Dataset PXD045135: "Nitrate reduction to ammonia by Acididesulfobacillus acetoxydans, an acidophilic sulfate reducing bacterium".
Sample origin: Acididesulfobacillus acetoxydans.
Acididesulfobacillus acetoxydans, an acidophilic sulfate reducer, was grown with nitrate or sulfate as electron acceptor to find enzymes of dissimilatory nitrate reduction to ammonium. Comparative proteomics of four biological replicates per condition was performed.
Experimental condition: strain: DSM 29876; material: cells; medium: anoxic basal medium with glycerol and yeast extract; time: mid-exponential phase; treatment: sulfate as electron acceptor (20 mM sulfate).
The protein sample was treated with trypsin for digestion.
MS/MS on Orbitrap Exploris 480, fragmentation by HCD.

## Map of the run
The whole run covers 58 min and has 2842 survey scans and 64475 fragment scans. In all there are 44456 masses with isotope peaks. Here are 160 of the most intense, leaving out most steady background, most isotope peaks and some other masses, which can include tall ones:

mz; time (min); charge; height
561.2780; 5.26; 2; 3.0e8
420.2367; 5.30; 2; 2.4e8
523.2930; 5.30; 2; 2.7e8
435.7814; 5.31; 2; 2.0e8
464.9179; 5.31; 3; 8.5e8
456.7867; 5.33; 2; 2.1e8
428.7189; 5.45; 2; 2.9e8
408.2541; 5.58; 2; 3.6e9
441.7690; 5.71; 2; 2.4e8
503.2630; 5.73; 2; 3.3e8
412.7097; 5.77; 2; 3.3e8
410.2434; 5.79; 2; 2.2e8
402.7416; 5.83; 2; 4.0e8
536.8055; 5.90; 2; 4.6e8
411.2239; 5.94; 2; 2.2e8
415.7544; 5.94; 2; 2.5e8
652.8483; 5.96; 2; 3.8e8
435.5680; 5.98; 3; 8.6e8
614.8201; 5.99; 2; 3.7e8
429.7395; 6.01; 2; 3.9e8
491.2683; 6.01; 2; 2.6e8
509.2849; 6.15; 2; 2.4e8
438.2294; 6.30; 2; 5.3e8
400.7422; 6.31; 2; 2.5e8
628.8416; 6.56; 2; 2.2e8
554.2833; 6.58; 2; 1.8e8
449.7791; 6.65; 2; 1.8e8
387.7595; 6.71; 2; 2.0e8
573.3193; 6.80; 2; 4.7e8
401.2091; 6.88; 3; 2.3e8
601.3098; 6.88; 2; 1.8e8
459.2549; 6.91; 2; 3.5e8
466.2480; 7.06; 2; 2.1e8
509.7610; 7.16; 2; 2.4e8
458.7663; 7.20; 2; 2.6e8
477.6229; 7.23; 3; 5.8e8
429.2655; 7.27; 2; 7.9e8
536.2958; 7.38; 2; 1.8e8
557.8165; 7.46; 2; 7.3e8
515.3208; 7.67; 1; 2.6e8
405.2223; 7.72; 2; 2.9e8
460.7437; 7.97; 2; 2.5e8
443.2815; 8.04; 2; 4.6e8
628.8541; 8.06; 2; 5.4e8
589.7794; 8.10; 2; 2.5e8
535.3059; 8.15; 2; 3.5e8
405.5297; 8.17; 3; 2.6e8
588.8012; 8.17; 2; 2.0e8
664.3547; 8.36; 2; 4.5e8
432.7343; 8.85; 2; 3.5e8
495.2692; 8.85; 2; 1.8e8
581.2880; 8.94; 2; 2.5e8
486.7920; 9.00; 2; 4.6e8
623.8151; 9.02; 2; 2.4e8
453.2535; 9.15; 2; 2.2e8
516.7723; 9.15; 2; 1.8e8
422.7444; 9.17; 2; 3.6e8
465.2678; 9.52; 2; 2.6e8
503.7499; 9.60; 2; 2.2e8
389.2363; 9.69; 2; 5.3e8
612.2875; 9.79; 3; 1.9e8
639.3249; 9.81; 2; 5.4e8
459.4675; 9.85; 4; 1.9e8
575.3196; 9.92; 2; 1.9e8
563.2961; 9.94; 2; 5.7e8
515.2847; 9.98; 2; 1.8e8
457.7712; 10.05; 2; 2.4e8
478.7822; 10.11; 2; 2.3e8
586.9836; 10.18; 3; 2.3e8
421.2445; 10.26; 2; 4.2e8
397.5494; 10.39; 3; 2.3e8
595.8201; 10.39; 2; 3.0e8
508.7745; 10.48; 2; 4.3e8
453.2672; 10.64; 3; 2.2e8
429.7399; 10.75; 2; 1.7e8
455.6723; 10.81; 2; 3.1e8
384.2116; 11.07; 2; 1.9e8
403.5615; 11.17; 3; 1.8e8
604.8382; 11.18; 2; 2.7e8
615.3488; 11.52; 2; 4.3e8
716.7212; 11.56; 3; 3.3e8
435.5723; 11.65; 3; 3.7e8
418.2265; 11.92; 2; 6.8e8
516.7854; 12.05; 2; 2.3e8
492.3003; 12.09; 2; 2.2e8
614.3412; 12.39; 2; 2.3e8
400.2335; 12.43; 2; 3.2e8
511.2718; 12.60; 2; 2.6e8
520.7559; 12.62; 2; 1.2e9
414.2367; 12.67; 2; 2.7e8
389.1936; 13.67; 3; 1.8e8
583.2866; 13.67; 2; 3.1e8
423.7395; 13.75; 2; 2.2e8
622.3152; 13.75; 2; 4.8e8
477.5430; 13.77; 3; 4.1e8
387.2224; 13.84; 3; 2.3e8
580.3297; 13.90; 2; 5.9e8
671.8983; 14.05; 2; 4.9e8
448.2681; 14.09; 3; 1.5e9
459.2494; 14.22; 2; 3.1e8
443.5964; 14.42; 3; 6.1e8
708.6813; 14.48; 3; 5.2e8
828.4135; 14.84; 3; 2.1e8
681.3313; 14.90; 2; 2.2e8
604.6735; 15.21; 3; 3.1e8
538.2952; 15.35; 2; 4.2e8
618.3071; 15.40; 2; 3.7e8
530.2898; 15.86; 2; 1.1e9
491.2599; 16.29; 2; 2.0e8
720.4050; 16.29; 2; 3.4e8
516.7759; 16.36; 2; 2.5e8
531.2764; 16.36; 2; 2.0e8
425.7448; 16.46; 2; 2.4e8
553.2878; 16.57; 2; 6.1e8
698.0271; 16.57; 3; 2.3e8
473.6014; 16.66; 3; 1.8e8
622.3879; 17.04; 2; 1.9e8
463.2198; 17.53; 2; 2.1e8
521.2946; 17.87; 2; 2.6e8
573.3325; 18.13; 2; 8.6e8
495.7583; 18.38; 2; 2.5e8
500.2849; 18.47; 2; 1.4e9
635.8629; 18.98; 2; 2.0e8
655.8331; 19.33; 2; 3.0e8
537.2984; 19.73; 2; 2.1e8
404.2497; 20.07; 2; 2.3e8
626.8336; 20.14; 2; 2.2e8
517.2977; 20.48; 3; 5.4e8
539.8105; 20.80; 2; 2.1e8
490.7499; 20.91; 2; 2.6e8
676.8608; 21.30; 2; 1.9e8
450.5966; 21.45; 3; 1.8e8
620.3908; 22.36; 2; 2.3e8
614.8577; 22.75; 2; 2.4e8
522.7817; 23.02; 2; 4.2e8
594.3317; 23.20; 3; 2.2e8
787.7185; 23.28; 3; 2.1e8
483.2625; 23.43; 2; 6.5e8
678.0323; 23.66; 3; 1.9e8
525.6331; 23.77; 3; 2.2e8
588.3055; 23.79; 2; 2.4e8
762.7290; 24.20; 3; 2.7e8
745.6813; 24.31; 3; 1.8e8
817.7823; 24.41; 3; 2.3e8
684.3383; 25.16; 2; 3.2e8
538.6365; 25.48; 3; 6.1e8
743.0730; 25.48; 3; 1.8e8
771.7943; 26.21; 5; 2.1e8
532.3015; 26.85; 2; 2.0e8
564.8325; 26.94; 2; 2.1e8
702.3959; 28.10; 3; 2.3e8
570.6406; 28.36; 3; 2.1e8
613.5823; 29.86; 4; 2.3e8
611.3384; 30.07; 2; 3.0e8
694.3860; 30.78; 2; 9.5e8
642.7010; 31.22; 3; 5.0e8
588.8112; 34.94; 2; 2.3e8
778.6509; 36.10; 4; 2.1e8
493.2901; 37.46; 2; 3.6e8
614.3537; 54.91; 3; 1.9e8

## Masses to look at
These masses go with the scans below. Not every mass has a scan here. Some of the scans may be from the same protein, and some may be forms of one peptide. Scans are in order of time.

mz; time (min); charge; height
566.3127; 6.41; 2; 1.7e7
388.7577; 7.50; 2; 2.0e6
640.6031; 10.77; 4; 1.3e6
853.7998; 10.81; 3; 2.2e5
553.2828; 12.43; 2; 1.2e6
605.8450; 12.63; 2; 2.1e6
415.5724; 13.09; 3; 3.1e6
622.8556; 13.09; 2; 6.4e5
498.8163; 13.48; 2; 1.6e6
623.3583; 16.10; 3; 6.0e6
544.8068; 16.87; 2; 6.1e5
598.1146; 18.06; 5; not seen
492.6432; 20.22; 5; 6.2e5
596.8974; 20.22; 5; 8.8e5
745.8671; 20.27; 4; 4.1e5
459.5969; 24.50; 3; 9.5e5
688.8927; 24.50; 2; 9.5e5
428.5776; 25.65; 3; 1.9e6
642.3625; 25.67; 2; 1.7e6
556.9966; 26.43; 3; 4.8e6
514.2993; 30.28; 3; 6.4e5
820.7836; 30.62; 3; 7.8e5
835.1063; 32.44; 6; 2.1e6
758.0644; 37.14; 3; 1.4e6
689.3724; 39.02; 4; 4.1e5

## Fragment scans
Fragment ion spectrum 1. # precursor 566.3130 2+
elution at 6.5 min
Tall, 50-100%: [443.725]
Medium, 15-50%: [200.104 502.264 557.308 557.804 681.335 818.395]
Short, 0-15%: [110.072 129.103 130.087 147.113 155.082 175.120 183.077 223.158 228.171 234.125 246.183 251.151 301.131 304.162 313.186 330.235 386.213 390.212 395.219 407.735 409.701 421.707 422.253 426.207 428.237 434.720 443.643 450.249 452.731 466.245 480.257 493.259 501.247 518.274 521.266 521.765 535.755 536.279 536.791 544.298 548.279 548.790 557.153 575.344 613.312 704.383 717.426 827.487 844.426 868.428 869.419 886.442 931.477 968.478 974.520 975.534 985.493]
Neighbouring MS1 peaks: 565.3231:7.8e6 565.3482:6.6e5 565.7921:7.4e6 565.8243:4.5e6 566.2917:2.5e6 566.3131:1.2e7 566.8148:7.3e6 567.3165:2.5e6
Rank 1: RRDELTDVK, near certain, 99%
From: Probable butyrate:acetyl-CoA coenzyme A-transferase (DEACI_2849, A0A8S0WH28)
Annotated peaks: y1-H2O = 129.103, y1-NH3 = 130.087, y1 = 147.113, y2-H2O = 228.171, y2 = 246.183, b6^2+ = 386.213, b3 = 428.237, b7-H2O^2+ = 434.720, b7^2+ = 443.725, b8^2+ = 493.259, p-H2O^2+ = 557.308, p-NH3^2+ = 557.804, y5 = 575.344, y6 = 704.383, b7-H2O = 868.428, b7-NH3 = 869.419, b7 = 886.442, b8-NH3 = 968.478

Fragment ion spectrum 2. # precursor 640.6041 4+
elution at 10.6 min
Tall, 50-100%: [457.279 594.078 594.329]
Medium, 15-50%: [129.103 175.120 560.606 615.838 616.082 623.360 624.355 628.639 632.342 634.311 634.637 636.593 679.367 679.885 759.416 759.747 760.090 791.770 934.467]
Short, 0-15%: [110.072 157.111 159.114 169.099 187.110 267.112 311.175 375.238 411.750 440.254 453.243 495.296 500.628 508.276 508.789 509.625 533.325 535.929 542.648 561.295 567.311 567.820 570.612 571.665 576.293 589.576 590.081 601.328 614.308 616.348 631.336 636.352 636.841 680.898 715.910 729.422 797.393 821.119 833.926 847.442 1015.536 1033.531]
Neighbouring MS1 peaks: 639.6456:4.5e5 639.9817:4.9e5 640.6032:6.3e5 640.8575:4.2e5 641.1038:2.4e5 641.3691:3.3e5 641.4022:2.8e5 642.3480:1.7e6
Rank 1: RVSPPQRPGASPKPAVSSQAADSLR, very likely, 90%
From: serine-type D-Ala-D-Ala carboxypeptidase (DEACI_0967, A0A8S0X6H8)
Annotated peaks: y1-H2O = 157.111, y1 = 175.120, y3 = 375.238, b4 = 440.254, b15^3+ = 509.625, b16^3+ = 542.648, y5 = 561.295, b11^2+ = 567.311, b17^3+ = 571.665, b12^2+ = 615.838, y6 = 632.342, p-NH3^4+ = 636.352, b13^2+ = 679.885, y8 = 847.442, y9 = 934.467, y10-H2O = 1015.536, y10 = 1033.531

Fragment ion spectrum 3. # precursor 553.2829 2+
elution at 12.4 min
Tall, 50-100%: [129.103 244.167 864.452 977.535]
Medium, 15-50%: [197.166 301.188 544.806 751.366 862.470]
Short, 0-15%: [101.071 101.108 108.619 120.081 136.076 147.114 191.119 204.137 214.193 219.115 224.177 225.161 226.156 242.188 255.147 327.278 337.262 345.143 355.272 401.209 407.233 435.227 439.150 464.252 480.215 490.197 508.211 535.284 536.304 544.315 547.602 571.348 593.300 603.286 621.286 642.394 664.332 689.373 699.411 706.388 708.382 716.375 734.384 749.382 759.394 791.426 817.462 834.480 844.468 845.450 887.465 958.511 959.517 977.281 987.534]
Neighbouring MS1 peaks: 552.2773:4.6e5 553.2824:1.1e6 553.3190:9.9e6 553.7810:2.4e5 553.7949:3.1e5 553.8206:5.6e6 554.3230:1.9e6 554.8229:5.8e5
Rank 1: FAQEDTIPGK, very likely, 90%
From: Acriflavin resistance protein (DEACI_0233, A0A8S0XUN3)
Annotated peaks: immonium Q = 101.071, immonium K = 101.108, immonium F = 120.081, y1-H2O = 129.103, y1 = 147.114, a2 = 191.119, y2 = 204.137, b2 = 219.115, y3 = 301.188, y8-H2O^2+ = 435.227, y7 = 759.394
Probably mixed in: KLLSEAGYPK, 2+, precursor 553.32. Ions: b2 = 242.188, y2 = 244.167, b3 = 355.272, y3 = 407.233, y4 = 464.252, b5 = 571.348, y6 = 664.332, b7 = 699.411, y7 = 751.366, b8 = 862.470, y8 = 864.452, y9 = 977.535

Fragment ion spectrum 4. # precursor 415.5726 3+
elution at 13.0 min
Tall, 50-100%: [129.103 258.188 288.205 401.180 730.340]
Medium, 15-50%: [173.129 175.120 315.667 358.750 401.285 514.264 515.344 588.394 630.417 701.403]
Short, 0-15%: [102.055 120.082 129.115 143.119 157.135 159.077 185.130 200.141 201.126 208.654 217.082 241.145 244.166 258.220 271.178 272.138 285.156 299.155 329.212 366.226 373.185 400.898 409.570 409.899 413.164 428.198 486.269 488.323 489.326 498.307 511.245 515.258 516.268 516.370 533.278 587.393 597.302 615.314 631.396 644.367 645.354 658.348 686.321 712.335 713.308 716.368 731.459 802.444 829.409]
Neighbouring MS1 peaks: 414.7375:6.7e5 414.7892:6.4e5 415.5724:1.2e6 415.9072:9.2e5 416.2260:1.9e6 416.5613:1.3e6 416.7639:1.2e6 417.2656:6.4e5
Rank 1: RDELTDVKLR, near certain, 99%
From: Probable butyrate:acetyl-CoA coenzyme A-transferase (DEACI_2849, A0A8S0WH28)
Annotated peaks: immonium E = 102.055, a1 = 129.115, y1 = 175.120, y3-NH3^2+ = 200.141, y3^2+ = 208.654, int(TD) = 217.082, y4^2+ = 258.188, y2-NH3 = 271.178, b2 = 272.138, y2 = 288.205, b5-H2O^2+ = 299.155, y6^2+ = 366.226, a3 = 373.185, b3 = 401.180, p-H2O^3+ = 409.570, p-NH3^3+ = 409.899, a4 = 486.269, b4 = 514.264, b5-H2O = 597.302, b5 = 615.314, b6-H2O = 712.335, b6-NH3 = 713.308, b6 = 730.340, b7 = 829.409

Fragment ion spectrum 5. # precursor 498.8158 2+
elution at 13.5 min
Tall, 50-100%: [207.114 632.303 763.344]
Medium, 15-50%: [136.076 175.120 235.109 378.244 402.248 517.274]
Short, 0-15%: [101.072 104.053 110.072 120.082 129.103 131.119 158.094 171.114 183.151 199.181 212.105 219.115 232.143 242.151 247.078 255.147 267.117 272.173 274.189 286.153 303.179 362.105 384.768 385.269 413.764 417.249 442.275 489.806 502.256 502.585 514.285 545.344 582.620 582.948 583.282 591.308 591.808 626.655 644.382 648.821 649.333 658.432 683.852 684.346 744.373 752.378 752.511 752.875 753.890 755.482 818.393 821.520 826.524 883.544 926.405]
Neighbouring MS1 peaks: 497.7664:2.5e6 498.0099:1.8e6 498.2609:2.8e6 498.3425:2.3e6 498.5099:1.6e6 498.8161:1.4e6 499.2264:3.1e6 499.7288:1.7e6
Rank 1: IGAPLKIER, near certain, 99%
From: Homoserine dehydrogenase (DEACI_4103, A0A8S0X7G0)
Annotated peaks: y1-NH3 = 158.094, b2 = 171.114, y1 = 175.120, b3 = 242.151, y2-H2O = 286.153, y6^2+ = 378.244, y7^2+ = 413.764, y3 = 417.249, y8^2+ = 442.275, y4 = 545.344, y5 = 658.432, y6 = 755.482, y7 = 826.524, y8 = 883.544
Probably mixed in: AYMDDVAGR, 2+, precursor 499.23. Ions: y2 = 232.143, b2 = 235.109, y3 = 303.179, y4 = 402.248, y5 = 517.274, y6 = 632.303, y7 = 763.344, y8 = 926.405

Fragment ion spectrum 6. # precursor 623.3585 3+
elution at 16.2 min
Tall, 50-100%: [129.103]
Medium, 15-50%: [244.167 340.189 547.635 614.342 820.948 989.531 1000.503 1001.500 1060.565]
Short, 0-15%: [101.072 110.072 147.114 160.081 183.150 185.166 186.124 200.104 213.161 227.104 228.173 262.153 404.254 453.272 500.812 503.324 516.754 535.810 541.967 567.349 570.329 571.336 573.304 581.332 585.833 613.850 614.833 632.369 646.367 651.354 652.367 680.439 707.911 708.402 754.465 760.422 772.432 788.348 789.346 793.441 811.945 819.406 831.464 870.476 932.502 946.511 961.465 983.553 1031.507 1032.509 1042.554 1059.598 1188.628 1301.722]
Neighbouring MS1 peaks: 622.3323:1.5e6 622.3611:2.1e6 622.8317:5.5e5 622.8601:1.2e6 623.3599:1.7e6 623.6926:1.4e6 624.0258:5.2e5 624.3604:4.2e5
Rank 1: KVPEILQAGTAQEVKEK, near certain, 99%
From: Phosphoenolpyruvate-protein phosphotransferase (DEACI_0757, A0A8S0XV93)
Annotated peaks: immonium Q = 101.072, y1-H2O = 129.103, y1 = 147.114, b2 = 228.173, int(PEI) = 340.189, y3 = 404.254, int(PEIL) = 453.272, y4 = 503.324, y15^3+ = 547.635, b5 = 567.349, int(PEILQ) = 581.332, y5-H2O = 614.342, y5 = 632.369, y12^2+ = 651.354, int(PEILQA) = 652.367, b6 = 680.439, y13^2+ = 707.911, y6 = 760.422, y14^2+ = 772.432, y15-H2O^2+ = 811.945, y15^2+ = 820.948, y7 = 831.464, y16^2+ = 870.476, y8 = 932.502, y9 = 989.531, y10-H2O = 1042.554, y10 = 1060.565, y11 = 1188.628, y12 = 1301.722

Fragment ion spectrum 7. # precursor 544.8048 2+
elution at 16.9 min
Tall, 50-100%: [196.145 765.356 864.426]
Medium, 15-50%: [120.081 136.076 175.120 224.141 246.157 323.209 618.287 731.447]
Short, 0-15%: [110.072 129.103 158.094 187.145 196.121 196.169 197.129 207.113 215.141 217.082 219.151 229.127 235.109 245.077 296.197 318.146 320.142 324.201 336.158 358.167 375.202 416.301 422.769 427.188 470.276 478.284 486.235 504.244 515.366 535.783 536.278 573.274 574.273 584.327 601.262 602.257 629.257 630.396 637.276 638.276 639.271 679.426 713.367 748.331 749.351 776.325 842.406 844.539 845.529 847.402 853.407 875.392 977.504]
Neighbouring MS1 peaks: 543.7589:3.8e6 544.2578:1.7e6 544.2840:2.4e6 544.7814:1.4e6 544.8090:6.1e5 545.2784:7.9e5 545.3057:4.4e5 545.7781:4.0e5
Compared with scan 4, the neutral mass is about 156.10 Da lighter. Shared peaks include that scan's y1. Shifted by that mass: that scan's b3 to 245.077 (b2 here), b4 to 358.167 (b3 here).
Rank 1: DELTDVKLR, very likely, 90%
From: Probable butyrate:acetyl-CoA coenzyme A-transferase (DEACI_2849, A0A8S0WH28)
Annotated peaks: y1-NH3 = 158.094, y1 = 175.120, a2 = 217.082, b2 = 245.077, b3 = 358.167, y3 = 416.301, y7^2+ = 422.769, y8-H2O^2+ = 478.284, y4 = 515.366, y5 = 630.396, y6 = 731.447, y7 = 844.539

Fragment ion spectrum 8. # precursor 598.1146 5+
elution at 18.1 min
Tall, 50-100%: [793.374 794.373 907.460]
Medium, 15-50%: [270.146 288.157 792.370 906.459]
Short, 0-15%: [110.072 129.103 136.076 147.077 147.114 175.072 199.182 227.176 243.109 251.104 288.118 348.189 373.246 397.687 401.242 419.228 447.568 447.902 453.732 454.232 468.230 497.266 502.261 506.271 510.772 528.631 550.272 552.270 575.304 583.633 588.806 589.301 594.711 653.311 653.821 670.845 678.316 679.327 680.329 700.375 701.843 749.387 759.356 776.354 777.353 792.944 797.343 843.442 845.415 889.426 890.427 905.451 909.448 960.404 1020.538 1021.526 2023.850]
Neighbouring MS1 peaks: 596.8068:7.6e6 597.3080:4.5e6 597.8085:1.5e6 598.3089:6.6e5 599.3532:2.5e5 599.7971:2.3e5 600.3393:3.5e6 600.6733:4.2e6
Rank 1: KKPQGPENAAHEDSRAPLGPHPSGPVSPAG picked at isotope +1, toss-up, 55%
From: Acriflavin resistance protein (DEACI_0233, A0A8S0XUN3), if the peptide is right
Annotated peaks: immonium H = 110.072, b2^2+ = 129.103, y2 = 147.077, b13^3+ = 468.230, y15^2+ = 670.845, b13^2+ = 701.843, y10 = 905.451, y10 isotope = 906.459, b17^2+ = 907.460

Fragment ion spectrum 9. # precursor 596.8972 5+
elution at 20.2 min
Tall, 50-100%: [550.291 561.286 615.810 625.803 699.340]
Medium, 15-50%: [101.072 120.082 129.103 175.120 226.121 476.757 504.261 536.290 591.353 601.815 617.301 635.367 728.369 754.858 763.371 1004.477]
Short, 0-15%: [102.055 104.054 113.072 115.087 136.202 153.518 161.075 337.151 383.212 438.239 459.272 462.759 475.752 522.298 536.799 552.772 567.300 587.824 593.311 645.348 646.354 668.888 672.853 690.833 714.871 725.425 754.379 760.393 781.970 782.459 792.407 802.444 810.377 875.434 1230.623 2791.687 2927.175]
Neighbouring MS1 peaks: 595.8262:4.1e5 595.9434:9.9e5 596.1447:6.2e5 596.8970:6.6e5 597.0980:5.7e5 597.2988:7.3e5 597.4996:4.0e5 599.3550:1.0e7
Rank 1: LVREHPGYFMPQQFENGANPEAHRR, near certain, 99%
From: Cysteine synthase (DEACI_2343, A0A8S0XBV4)
Annotated peaks: immonium Q = 101.072, immonium E = 102.055, immonium M = 104.054, immonium F = 120.082, y1 = 175.120, int(PQ) = 226.121, y6^2+ = 383.212, y8^2+ = 475.752, b8^2+ = 476.757, y9^2+ = 504.261, y4-NH3 = 522.298, b9^2+ = 550.291, y10-NH3^2+ = 552.772, y10^2+ = 561.286, b10^2+ = 615.810, y11^2+ = 625.803, b5 = 635.367, y12-NH3^2+ = 690.833, y12^2+ = 699.340, b12^2+ = 728.369, y13-NH3^2+ = 754.858, y13^2+ = 763.371, b10 = 1230.623

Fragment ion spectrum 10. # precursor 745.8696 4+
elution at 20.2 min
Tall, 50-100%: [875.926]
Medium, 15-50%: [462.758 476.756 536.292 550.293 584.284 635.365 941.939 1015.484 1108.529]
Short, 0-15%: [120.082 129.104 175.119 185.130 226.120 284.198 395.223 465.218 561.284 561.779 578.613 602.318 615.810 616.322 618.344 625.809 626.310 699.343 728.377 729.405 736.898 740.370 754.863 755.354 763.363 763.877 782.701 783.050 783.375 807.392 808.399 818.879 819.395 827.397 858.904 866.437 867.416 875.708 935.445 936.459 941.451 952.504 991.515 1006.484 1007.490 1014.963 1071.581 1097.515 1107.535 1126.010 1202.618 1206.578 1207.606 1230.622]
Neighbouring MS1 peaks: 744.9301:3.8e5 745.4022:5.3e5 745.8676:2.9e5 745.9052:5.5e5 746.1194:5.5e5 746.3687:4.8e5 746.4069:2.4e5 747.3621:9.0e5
The same neutral mass as scan 9, in a different charge state and at about the same time. The peaks in common include that scan's b10, b10^2+, b12^2+, y1, y10^2+, y11^2+, y12^2+ and y13^2+.
Rank 1: LVREHPGYFMPQQFENGANPEAHRR, near certain, 99%
From: Cysteine synthase (DEACI_2343, A0A8S0XBV4)
Annotated peaks: immonium F = 120.082, y1 = 175.119, int(PQ) = 226.120, b7^2+ = 395.223, int(PGYF) = 465.218, b8^2+ = 476.756, b9^2+ = 550.293, y10^2+ = 561.284, y15^3+ = 584.284, b10^2+ = 615.810, b5-NH3 = 618.344, y11^2+ = 625.809, y11^2+ isotope = 626.310, b5 = 635.365, y12^2+ = 699.343, b12^2+ = 728.377, y13-NH3^2+ = 754.863, y13^2+ = 763.363, y20^3+ = 782.701, b13-H2O^2+ = 783.375, y14-NH3^2+ = 818.879, y14^2+ = 827.397, y15-NH3^2+ = 867.416, y15^2+ = 875.926, y16^2+ = 941.451, b8 = 952.504, y17^2+ = 1014.963, b19^2+ = 1108.529, a10 = 1202.618, b10 = 1230.622
Probably mixed in: ALVVTAQSDETISR, 2+, precursor 745.40. Ions: b2 = 185.130, b3 = 284.198, y7 = 807.392, y8 = 935.445, y9 = 1006.484, y10 = 1107.535

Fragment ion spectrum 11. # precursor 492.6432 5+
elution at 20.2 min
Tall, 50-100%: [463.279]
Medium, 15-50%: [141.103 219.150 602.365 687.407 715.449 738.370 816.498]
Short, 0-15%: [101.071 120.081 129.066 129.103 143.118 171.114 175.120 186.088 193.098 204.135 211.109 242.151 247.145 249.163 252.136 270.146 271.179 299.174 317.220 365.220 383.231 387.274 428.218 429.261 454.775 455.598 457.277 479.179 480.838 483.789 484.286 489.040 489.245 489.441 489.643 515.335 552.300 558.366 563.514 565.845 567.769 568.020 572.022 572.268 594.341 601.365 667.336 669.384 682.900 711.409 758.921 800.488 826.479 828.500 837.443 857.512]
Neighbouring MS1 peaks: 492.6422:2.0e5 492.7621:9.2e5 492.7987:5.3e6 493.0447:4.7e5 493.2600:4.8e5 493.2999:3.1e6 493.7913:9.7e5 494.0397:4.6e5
Rank 1: QPYLSYVDNELSTGQPDYELK, toss-up, 60%
From: Acriflavin resistance protein (DEACI_0233, A0A8S0XUN3), if the peptide is right
Annotated peaks: a1 = 101.071, y1-H2O = 129.103, p-H2O^5+ = 489.040, p-H2O^5+ isotope = 489.245, p-H2O^5+ 2nd isotope = 489.441, p-H2O^5+ 3rd isotope = 489.643, y4 = 552.300, b5-NH3 = 572.268, y5 = 667.336

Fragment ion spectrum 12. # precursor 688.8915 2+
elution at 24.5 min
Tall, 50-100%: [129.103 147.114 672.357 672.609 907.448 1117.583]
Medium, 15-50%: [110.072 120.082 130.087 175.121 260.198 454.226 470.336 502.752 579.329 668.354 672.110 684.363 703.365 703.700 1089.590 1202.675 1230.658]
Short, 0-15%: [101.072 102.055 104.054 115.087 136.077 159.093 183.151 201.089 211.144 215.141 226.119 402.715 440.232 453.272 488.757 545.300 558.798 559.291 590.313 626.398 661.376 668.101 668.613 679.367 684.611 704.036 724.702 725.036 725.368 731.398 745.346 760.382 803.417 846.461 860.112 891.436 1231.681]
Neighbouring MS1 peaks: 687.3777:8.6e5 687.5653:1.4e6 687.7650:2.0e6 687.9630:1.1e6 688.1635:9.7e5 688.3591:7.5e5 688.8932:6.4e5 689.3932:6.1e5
Rank 1: AEAFRGAGFPIIK, near certain, 99%
From: N-(5'-phosphoribosyl)anthranilate isomerase (trpF, A0A8S0WZN8)
Annotated peaks: immonium E = 102.055, immonium F = 120.082, y1-H2O = 129.103, y1-NH3 = 130.087, y1 = 147.114, b2 = 201.089, y2 = 260.198, b9^2+ = 454.226, y4 = 470.336, b10^2+ = 502.752, b11^2+ = 559.291, b7 = 703.365, b8 = 760.382, b9 = 907.448, a11 = 1089.590, b11 = 1117.583, a12 = 1202.675, b12 = 1230.658

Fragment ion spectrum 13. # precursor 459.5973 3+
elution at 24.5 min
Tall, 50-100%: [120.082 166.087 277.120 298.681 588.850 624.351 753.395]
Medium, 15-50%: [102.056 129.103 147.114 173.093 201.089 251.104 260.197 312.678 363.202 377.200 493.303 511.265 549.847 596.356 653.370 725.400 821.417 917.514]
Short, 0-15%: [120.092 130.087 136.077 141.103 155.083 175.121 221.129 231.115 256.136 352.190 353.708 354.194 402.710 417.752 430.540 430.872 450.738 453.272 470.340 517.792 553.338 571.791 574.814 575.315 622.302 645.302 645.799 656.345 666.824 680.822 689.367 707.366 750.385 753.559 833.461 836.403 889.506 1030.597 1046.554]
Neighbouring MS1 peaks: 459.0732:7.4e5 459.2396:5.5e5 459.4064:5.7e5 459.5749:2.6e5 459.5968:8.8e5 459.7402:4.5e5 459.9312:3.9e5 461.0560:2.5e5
Same neutral mass as scan 12, at another charge and at about the same time. Recurring here: scan 12's b2, y1, y2 and y4.
Rank 1: AEAFRGAGFPIIK, near certain, 99%
From: N-(5'-phosphoribosyl)anthranilate isomerase (trpF, A0A8S0WZN8)
Annotated peaks: immonium E = 102.056, immonium F = 120.082, y1-H2O = 129.103, y1-NH3 = 130.087, y1 = 147.114, a2 = 173.093, b2 = 201.089, y2 = 260.197, y4 = 470.340, y10^2+ = 553.338, y11^2+ = 588.850, y12^2+ = 653.370

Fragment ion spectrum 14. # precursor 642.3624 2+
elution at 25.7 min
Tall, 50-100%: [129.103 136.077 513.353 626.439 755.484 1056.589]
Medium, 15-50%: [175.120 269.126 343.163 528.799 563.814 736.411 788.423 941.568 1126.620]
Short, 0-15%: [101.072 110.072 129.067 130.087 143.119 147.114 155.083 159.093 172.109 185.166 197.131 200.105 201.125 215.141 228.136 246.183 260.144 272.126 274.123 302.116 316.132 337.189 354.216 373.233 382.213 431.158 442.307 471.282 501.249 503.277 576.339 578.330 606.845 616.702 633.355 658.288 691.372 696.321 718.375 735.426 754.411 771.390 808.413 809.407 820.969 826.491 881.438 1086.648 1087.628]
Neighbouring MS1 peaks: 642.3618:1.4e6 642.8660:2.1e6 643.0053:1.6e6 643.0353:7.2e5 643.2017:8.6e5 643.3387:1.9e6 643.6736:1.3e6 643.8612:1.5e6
Rank 1: AGVDWEIPLKR, near certain, 99%
From: GrpB/Dephospho-CoA kinase (DEACI_0239, A0A8S0VVJ2)
Annotated peaks: a2 = 101.072, b2 = 129.067, immonium W = 159.093, y1 = 175.120, b3 = 228.136, int(GVD) = 272.126, int(DW-CO) = 274.123, int(DW) = 302.116, int(WE) = 316.132, b4 = 343.163, int(DWE) = 431.158, y7^2+ = 471.282, y4 = 513.353, y8^2+ = 528.799, y9^2+ = 578.330, y10^2+ = 606.845, y5 = 626.439, p-H2O^2+ = 633.355, b6 = 658.288, y6 = 755.484, y7 = 941.568, y8 = 1056.589

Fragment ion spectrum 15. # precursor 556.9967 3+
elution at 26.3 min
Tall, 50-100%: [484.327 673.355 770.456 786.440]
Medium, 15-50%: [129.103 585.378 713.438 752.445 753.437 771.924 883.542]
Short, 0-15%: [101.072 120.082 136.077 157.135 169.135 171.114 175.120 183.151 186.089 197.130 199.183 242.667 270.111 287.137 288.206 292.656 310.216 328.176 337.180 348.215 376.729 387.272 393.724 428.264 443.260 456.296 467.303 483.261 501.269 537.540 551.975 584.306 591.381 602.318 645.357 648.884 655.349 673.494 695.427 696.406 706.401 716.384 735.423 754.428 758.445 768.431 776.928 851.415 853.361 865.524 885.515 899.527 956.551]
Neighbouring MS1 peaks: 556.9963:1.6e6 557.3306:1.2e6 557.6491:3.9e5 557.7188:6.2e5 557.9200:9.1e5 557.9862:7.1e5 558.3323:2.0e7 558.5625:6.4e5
Rank 1: KADSVTALIGQTPVIR, near certain, 99%
From: Cysteine synthase (DEACI_2343, A0A8S0XBV4)
Annotated peaks: immonium Q = 101.072, int(PV-CO) = 169.135, int(IG) = 171.114, y1 = 175.120, int(GQ) = 186.089, int(PV) = 197.130, y4^2+ = 242.667, int(GQT) = 287.137, y2 = 288.206, b6-H2O^2+ = 292.656, int(PVI) = 310.216, b7-H2O^2+ = 328.176, b7^2+ = 337.180, y6-H2O^2+ = 348.215, y7-H2O^2+ = 376.729, y3 = 387.272, b8^2+ = 393.724, y4-NH3 = 467.303, b5-H2O = 483.261, y4 = 484.327, b5 = 501.269, b6-H2O = 584.306, y5 = 585.378, b6 = 602.318, a7 = 645.357, b7-H2O = 655.349, b7 = 673.355, y6-H2O = 695.427, y6-NH3 = 696.406, y6 = 713.438, y14^2+ = 735.423, y7-H2O = 752.445, a8 = 758.445, b8-H2O = 768.431, y7 = 770.456, b8 = 786.440, y8-H2O = 865.524, y8 = 883.542, b9 = 899.527, b10 = 956.551

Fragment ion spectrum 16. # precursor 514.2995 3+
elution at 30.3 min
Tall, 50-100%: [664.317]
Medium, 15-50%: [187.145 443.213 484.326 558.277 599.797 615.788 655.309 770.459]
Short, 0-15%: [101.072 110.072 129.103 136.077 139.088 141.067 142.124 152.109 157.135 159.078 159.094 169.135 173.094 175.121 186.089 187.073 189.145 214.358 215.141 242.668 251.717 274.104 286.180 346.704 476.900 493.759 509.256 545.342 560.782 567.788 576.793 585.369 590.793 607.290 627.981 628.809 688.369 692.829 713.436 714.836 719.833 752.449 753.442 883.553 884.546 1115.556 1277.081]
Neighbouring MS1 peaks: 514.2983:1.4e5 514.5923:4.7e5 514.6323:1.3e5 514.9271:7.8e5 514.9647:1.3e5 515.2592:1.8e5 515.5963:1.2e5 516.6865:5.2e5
Relative to scan 15, the neutral mass is about 128.09 Da lighter. Shared peaks include scan 15's y1, y4, y4^2+, y6, y7 and y8.
Rank 1: ADSVTALIGQTPVIR, near certain, 99%
From: Cysteine synthase (DEACI_2343, A0A8S0XBV4)
Annotated peaks: immonium Q = 101.072, a2 = 159.078, y1 = 175.121, b2 = 187.073, y4^2+ = 242.668, b3 = 274.104, y4 = 484.326, y6 = 713.436, y7-H2O = 752.449, y7 = 770.459, y8 = 883.553

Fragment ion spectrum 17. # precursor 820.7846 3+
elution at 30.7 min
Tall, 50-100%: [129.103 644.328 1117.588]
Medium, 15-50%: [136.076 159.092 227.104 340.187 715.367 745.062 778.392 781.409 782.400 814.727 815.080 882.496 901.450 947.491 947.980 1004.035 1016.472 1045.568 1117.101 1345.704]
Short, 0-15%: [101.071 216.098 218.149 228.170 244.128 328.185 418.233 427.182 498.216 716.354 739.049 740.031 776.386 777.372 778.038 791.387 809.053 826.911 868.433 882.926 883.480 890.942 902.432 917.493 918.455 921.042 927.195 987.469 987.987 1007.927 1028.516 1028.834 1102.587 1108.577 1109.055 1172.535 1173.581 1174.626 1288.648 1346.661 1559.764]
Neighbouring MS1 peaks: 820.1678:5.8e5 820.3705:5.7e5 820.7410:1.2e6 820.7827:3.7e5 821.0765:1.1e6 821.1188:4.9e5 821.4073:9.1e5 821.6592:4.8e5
Compared with scan 6, the neutral mass is about 592.28 Da heavier. The peaks in common include that scan's b2. Shifted by that mass, divided by the ion's charge: that scan's y12^2+ to 947.491 (y18^2+ here), y13^2+ to 1004.035 (y19^2+ here), y15^2+ to 1117.101 (y21^2+ here).
Rank 1: KVPEILQAGTAQEVKEKMGALGY, very likely, 90%
From: Phosphoenolpyruvate-protein phosphotransferase (DEACI_0757, A0A8S0XV93)
Annotated peaks: immonium Q = 101.071, immonium Y = 136.076, b2 = 228.170, y15-H2O^2+ = 782.400, y15^2+ = 791.387, y16^2+ = 826.911, y8 = 868.433, y17^2+ = 890.942, y18^2+ = 947.491, y19^2+ = 1004.035, y21-NH3^2+ = 1108.577, y21^2+ = 1117.101
Probably mixed in: VDLVAREVYGADGVDWAPEAEAK, 3+, precursor 820.74. Ions: y2 = 218.149, b3 = 328.185, y6 = 644.328, y9 = 1016.472, b9 = 1045.568, b10 = 1102.587, b12 = 1288.648, b15 = 1559.764

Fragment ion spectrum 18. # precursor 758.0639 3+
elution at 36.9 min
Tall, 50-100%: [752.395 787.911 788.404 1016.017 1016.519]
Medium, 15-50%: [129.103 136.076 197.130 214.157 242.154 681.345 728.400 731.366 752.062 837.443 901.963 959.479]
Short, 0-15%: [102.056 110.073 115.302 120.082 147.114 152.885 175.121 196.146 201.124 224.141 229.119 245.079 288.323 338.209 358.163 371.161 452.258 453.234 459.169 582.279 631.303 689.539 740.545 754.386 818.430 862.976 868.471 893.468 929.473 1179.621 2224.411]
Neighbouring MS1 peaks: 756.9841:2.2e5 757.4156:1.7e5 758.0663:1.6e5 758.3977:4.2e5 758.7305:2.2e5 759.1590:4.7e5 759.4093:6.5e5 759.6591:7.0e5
Rank 1: QILDEVITVGNEEALEMGRR, very likely, 90%
From: Cysteine synthase (DEACI_2343, A0A8S0XBV4)
Annotated peaks: immonium E = 102.056, y1 = 175.121, int(TV) = 201.124, a2 = 214.157, b2-H2O = 224.141, int(LD) = 229.119, b2 = 242.154, int(DE) = 245.079, b3-NH3 = 338.209, int(LDE) = 358.163, b4-H2O = 452.258, b4-NH3 = 453.234, b5-NH3 = 582.279, y11^2+ = 631.303, b6-NH3 = 681.345, y13^2+ = 731.366, p-H2O^3+ = 752.062, p-NH3^3+ = 752.395, y14^2+ = 787.911, y15^2+ = 837.443, y16-NH3^2+ = 893.468, y16^2+ = 901.963, y17^2+ = 959.479, y18^2+ = 1016.017, y18^2+ isotope = 1016.519

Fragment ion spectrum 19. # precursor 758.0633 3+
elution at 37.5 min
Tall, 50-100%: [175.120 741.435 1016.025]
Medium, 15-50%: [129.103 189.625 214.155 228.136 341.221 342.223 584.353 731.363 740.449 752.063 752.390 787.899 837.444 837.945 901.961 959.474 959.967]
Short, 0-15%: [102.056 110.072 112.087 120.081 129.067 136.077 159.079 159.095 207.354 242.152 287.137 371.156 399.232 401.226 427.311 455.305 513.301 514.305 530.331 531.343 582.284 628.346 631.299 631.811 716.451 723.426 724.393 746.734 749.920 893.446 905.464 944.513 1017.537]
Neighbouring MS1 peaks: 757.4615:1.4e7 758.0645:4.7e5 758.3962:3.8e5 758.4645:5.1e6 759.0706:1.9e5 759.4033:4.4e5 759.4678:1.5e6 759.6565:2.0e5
The same precursor as scan 18. The peaks in common include scan 18's y1, y11^2+, y13^2+, y14^2+, y15^2+, y16^2+, y17^2+ and y18^2+.
Rank 1: QILDEVITVGNEEALEMGRR, very likely, 90%
From: Cysteine synthase (DEACI_2343, A0A8S0XBV4)
Annotated peaks: immonium E = 102.056, immonium R-NH3 = 112.087, y1 = 175.120, a2 = 214.155, b2 = 242.152, b5-NH3 = 582.284, y11^2+ = 631.299, y13^2+ = 731.363, p-H2O^3+ = 752.063, p-NH3^3+ = 752.390, y14^2+ = 787.899, y15^2+ = 837.444, y15^2+ isotope = 837.945, y16-NH3^2+ = 893.446, y16^2+ = 901.961, y17^2+ = 959.474, y17^2+ isotope = 959.967, y18^2+ = 1016.025

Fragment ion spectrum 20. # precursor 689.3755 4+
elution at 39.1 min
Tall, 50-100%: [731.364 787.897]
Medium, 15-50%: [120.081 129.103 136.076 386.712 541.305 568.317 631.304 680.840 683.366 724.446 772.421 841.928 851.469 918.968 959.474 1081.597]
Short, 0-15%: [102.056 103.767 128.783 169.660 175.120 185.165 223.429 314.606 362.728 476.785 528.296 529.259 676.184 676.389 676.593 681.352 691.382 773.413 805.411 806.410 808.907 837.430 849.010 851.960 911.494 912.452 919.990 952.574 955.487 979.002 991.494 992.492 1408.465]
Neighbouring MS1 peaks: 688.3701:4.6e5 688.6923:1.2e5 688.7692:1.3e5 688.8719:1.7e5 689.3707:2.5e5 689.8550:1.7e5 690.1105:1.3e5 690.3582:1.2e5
Compared with scan 18, this peptide measures about 482.30 Da heavier. Recurring here: that scan's y1, y11^2+, y13^2+, y14^2+, y15^2+ and y17^2+. Shifted by that mass: scan 18's b2 to 724.446 (b6 here).
Rank 1: VLNRQILDEVITVGNEEALEMGRR, very likely, 90%
From: Cysteine synthase (DEACI_2343, A0A8S0XBV4)
Annotated peaks: immonium E = 102.056, y1 = 175.120, a2 = 185.165, b6^2+ = 362.728, b8^2+ = 476.785, b9^2+ = 541.305, y11^2+ = 631.304, y12^2+ = 680.840, b6 = 724.446, y13^2+ = 731.364, y14^2+ = 787.897, y15^2+ = 837.430, b8 = 952.574, y17^2+ = 959.474, b9 = 1081.597

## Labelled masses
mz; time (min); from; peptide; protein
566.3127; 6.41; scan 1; RRDELTDVK; Probable butyrate:acetyl-CoA coenzyme A-transferase (A0A8S0WH28)
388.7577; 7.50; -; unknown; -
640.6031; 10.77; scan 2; RVSPPQRPGASPKPAVSSQAADSLR; serine-type D-Ala-D-Ala carboxypeptidase (A0A8S0X6H8)
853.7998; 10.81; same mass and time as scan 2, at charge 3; RVSPPQRPGASPKPAVSSQAADSLR; serine-type D-Ala-D-Ala carboxypeptidase (A0A8S0X6H8)
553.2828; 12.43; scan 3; FAQEDTIPGK; Acriflavin resistance protein (A0A8S0XUN3)
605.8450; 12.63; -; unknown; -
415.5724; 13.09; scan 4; RDELTDVKLR; Probable butyrate:acetyl-CoA coenzyme A-transferase (A0A8S0WH28)
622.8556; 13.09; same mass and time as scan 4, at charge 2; RDELTDVKLR; Probable butyrate:acetyl-CoA coenzyme A-transferase (A0A8S0WH28)
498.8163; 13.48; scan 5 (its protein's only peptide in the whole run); IGAPLKIER; Homoserine dehydrogenase (A0A8S0X7G0) (rests on one peptide)
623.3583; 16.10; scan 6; KVPEILQAGTAQEVKEK; Phosphoenolpyruvate-protein phosphotransferase (A0A8S0XV93)
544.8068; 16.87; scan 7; DELTDVKLR; Probable butyrate:acetyl-CoA coenzyme A-transferase (A0A8S0WH28)
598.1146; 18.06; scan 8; KKPQGPENAAHEDSRAPLGPHPSGPVSPAG picked at isotope +1 (uncertain); Acriflavin resistance protein (A0A8S0XUN3), if the peptide is right
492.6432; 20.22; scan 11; QPYLSYVDNELSTGQPDYELK (uncertain); Acriflavin resistance protein (A0A8S0XUN3), if the peptide is right
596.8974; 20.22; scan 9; LVREHPGYFMPQQFENGANPEAHRR; Cysteine synthase (A0A8S0XBV4)
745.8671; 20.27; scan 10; LVREHPGYFMPQQFENGANPEAHRR; Cysteine synthase (A0A8S0XBV4)
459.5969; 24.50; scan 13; AEAFRGAGFPIIK; trpF
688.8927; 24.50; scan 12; AEAFRGAGFPIIK; trpF
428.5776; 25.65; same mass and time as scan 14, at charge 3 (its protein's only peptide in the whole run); AGVDWEIPLKR; GrpB/Dephospho-CoA kinase (A0A8S0VVJ2) (rests on one peptide)
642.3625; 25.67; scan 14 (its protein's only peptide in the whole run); AGVDWEIPLKR; GrpB/Dephospho-CoA kinase (A0A8S0VVJ2) (rests on one peptide)
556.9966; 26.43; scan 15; KADSVTALIGQTPVIR; Cysteine synthase (A0A8S0XBV4)
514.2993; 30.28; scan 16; ADSVTALIGQTPVIR; Cysteine synthase (A0A8S0XBV4)
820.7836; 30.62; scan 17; KVPEILQAGTAQEVKEKMGALGY; Phosphoenolpyruvate-protein phosphotransferase (A0A8S0XV93)
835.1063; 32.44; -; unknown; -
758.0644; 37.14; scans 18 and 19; QILDEVITVGNEEALEMGRR; Cysteine synthase (A0A8S0XBV4)
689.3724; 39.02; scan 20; VLNRQILDEVITVGNEEALEMGRR; Cysteine synthase (A0A8S0XBV4)

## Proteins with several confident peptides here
- Scans 1, 4 and 7: 3 peptides of Probable butyrate:acetyl-CoA coenzyme A-transferase (DEACI_2849, A0A8S0WH28). These scans cover residues 45-55 of its 444 residues.
- Scans 6 and 17: 2 peptides of Phosphoenolpyruvate-protein phosphotransferase (DEACI_0757, A0A8S0XV93). These scans cover residues 543-565 of its 565 residues.
- Scans 9, 10, 15, 16, 18, 19 and 20: 5 peptides of Cysteine synthase (DEACI_2343, A0A8S0XBV4). These scans cover residues 6-21, 135-159 and 233-256 of its 308 residues.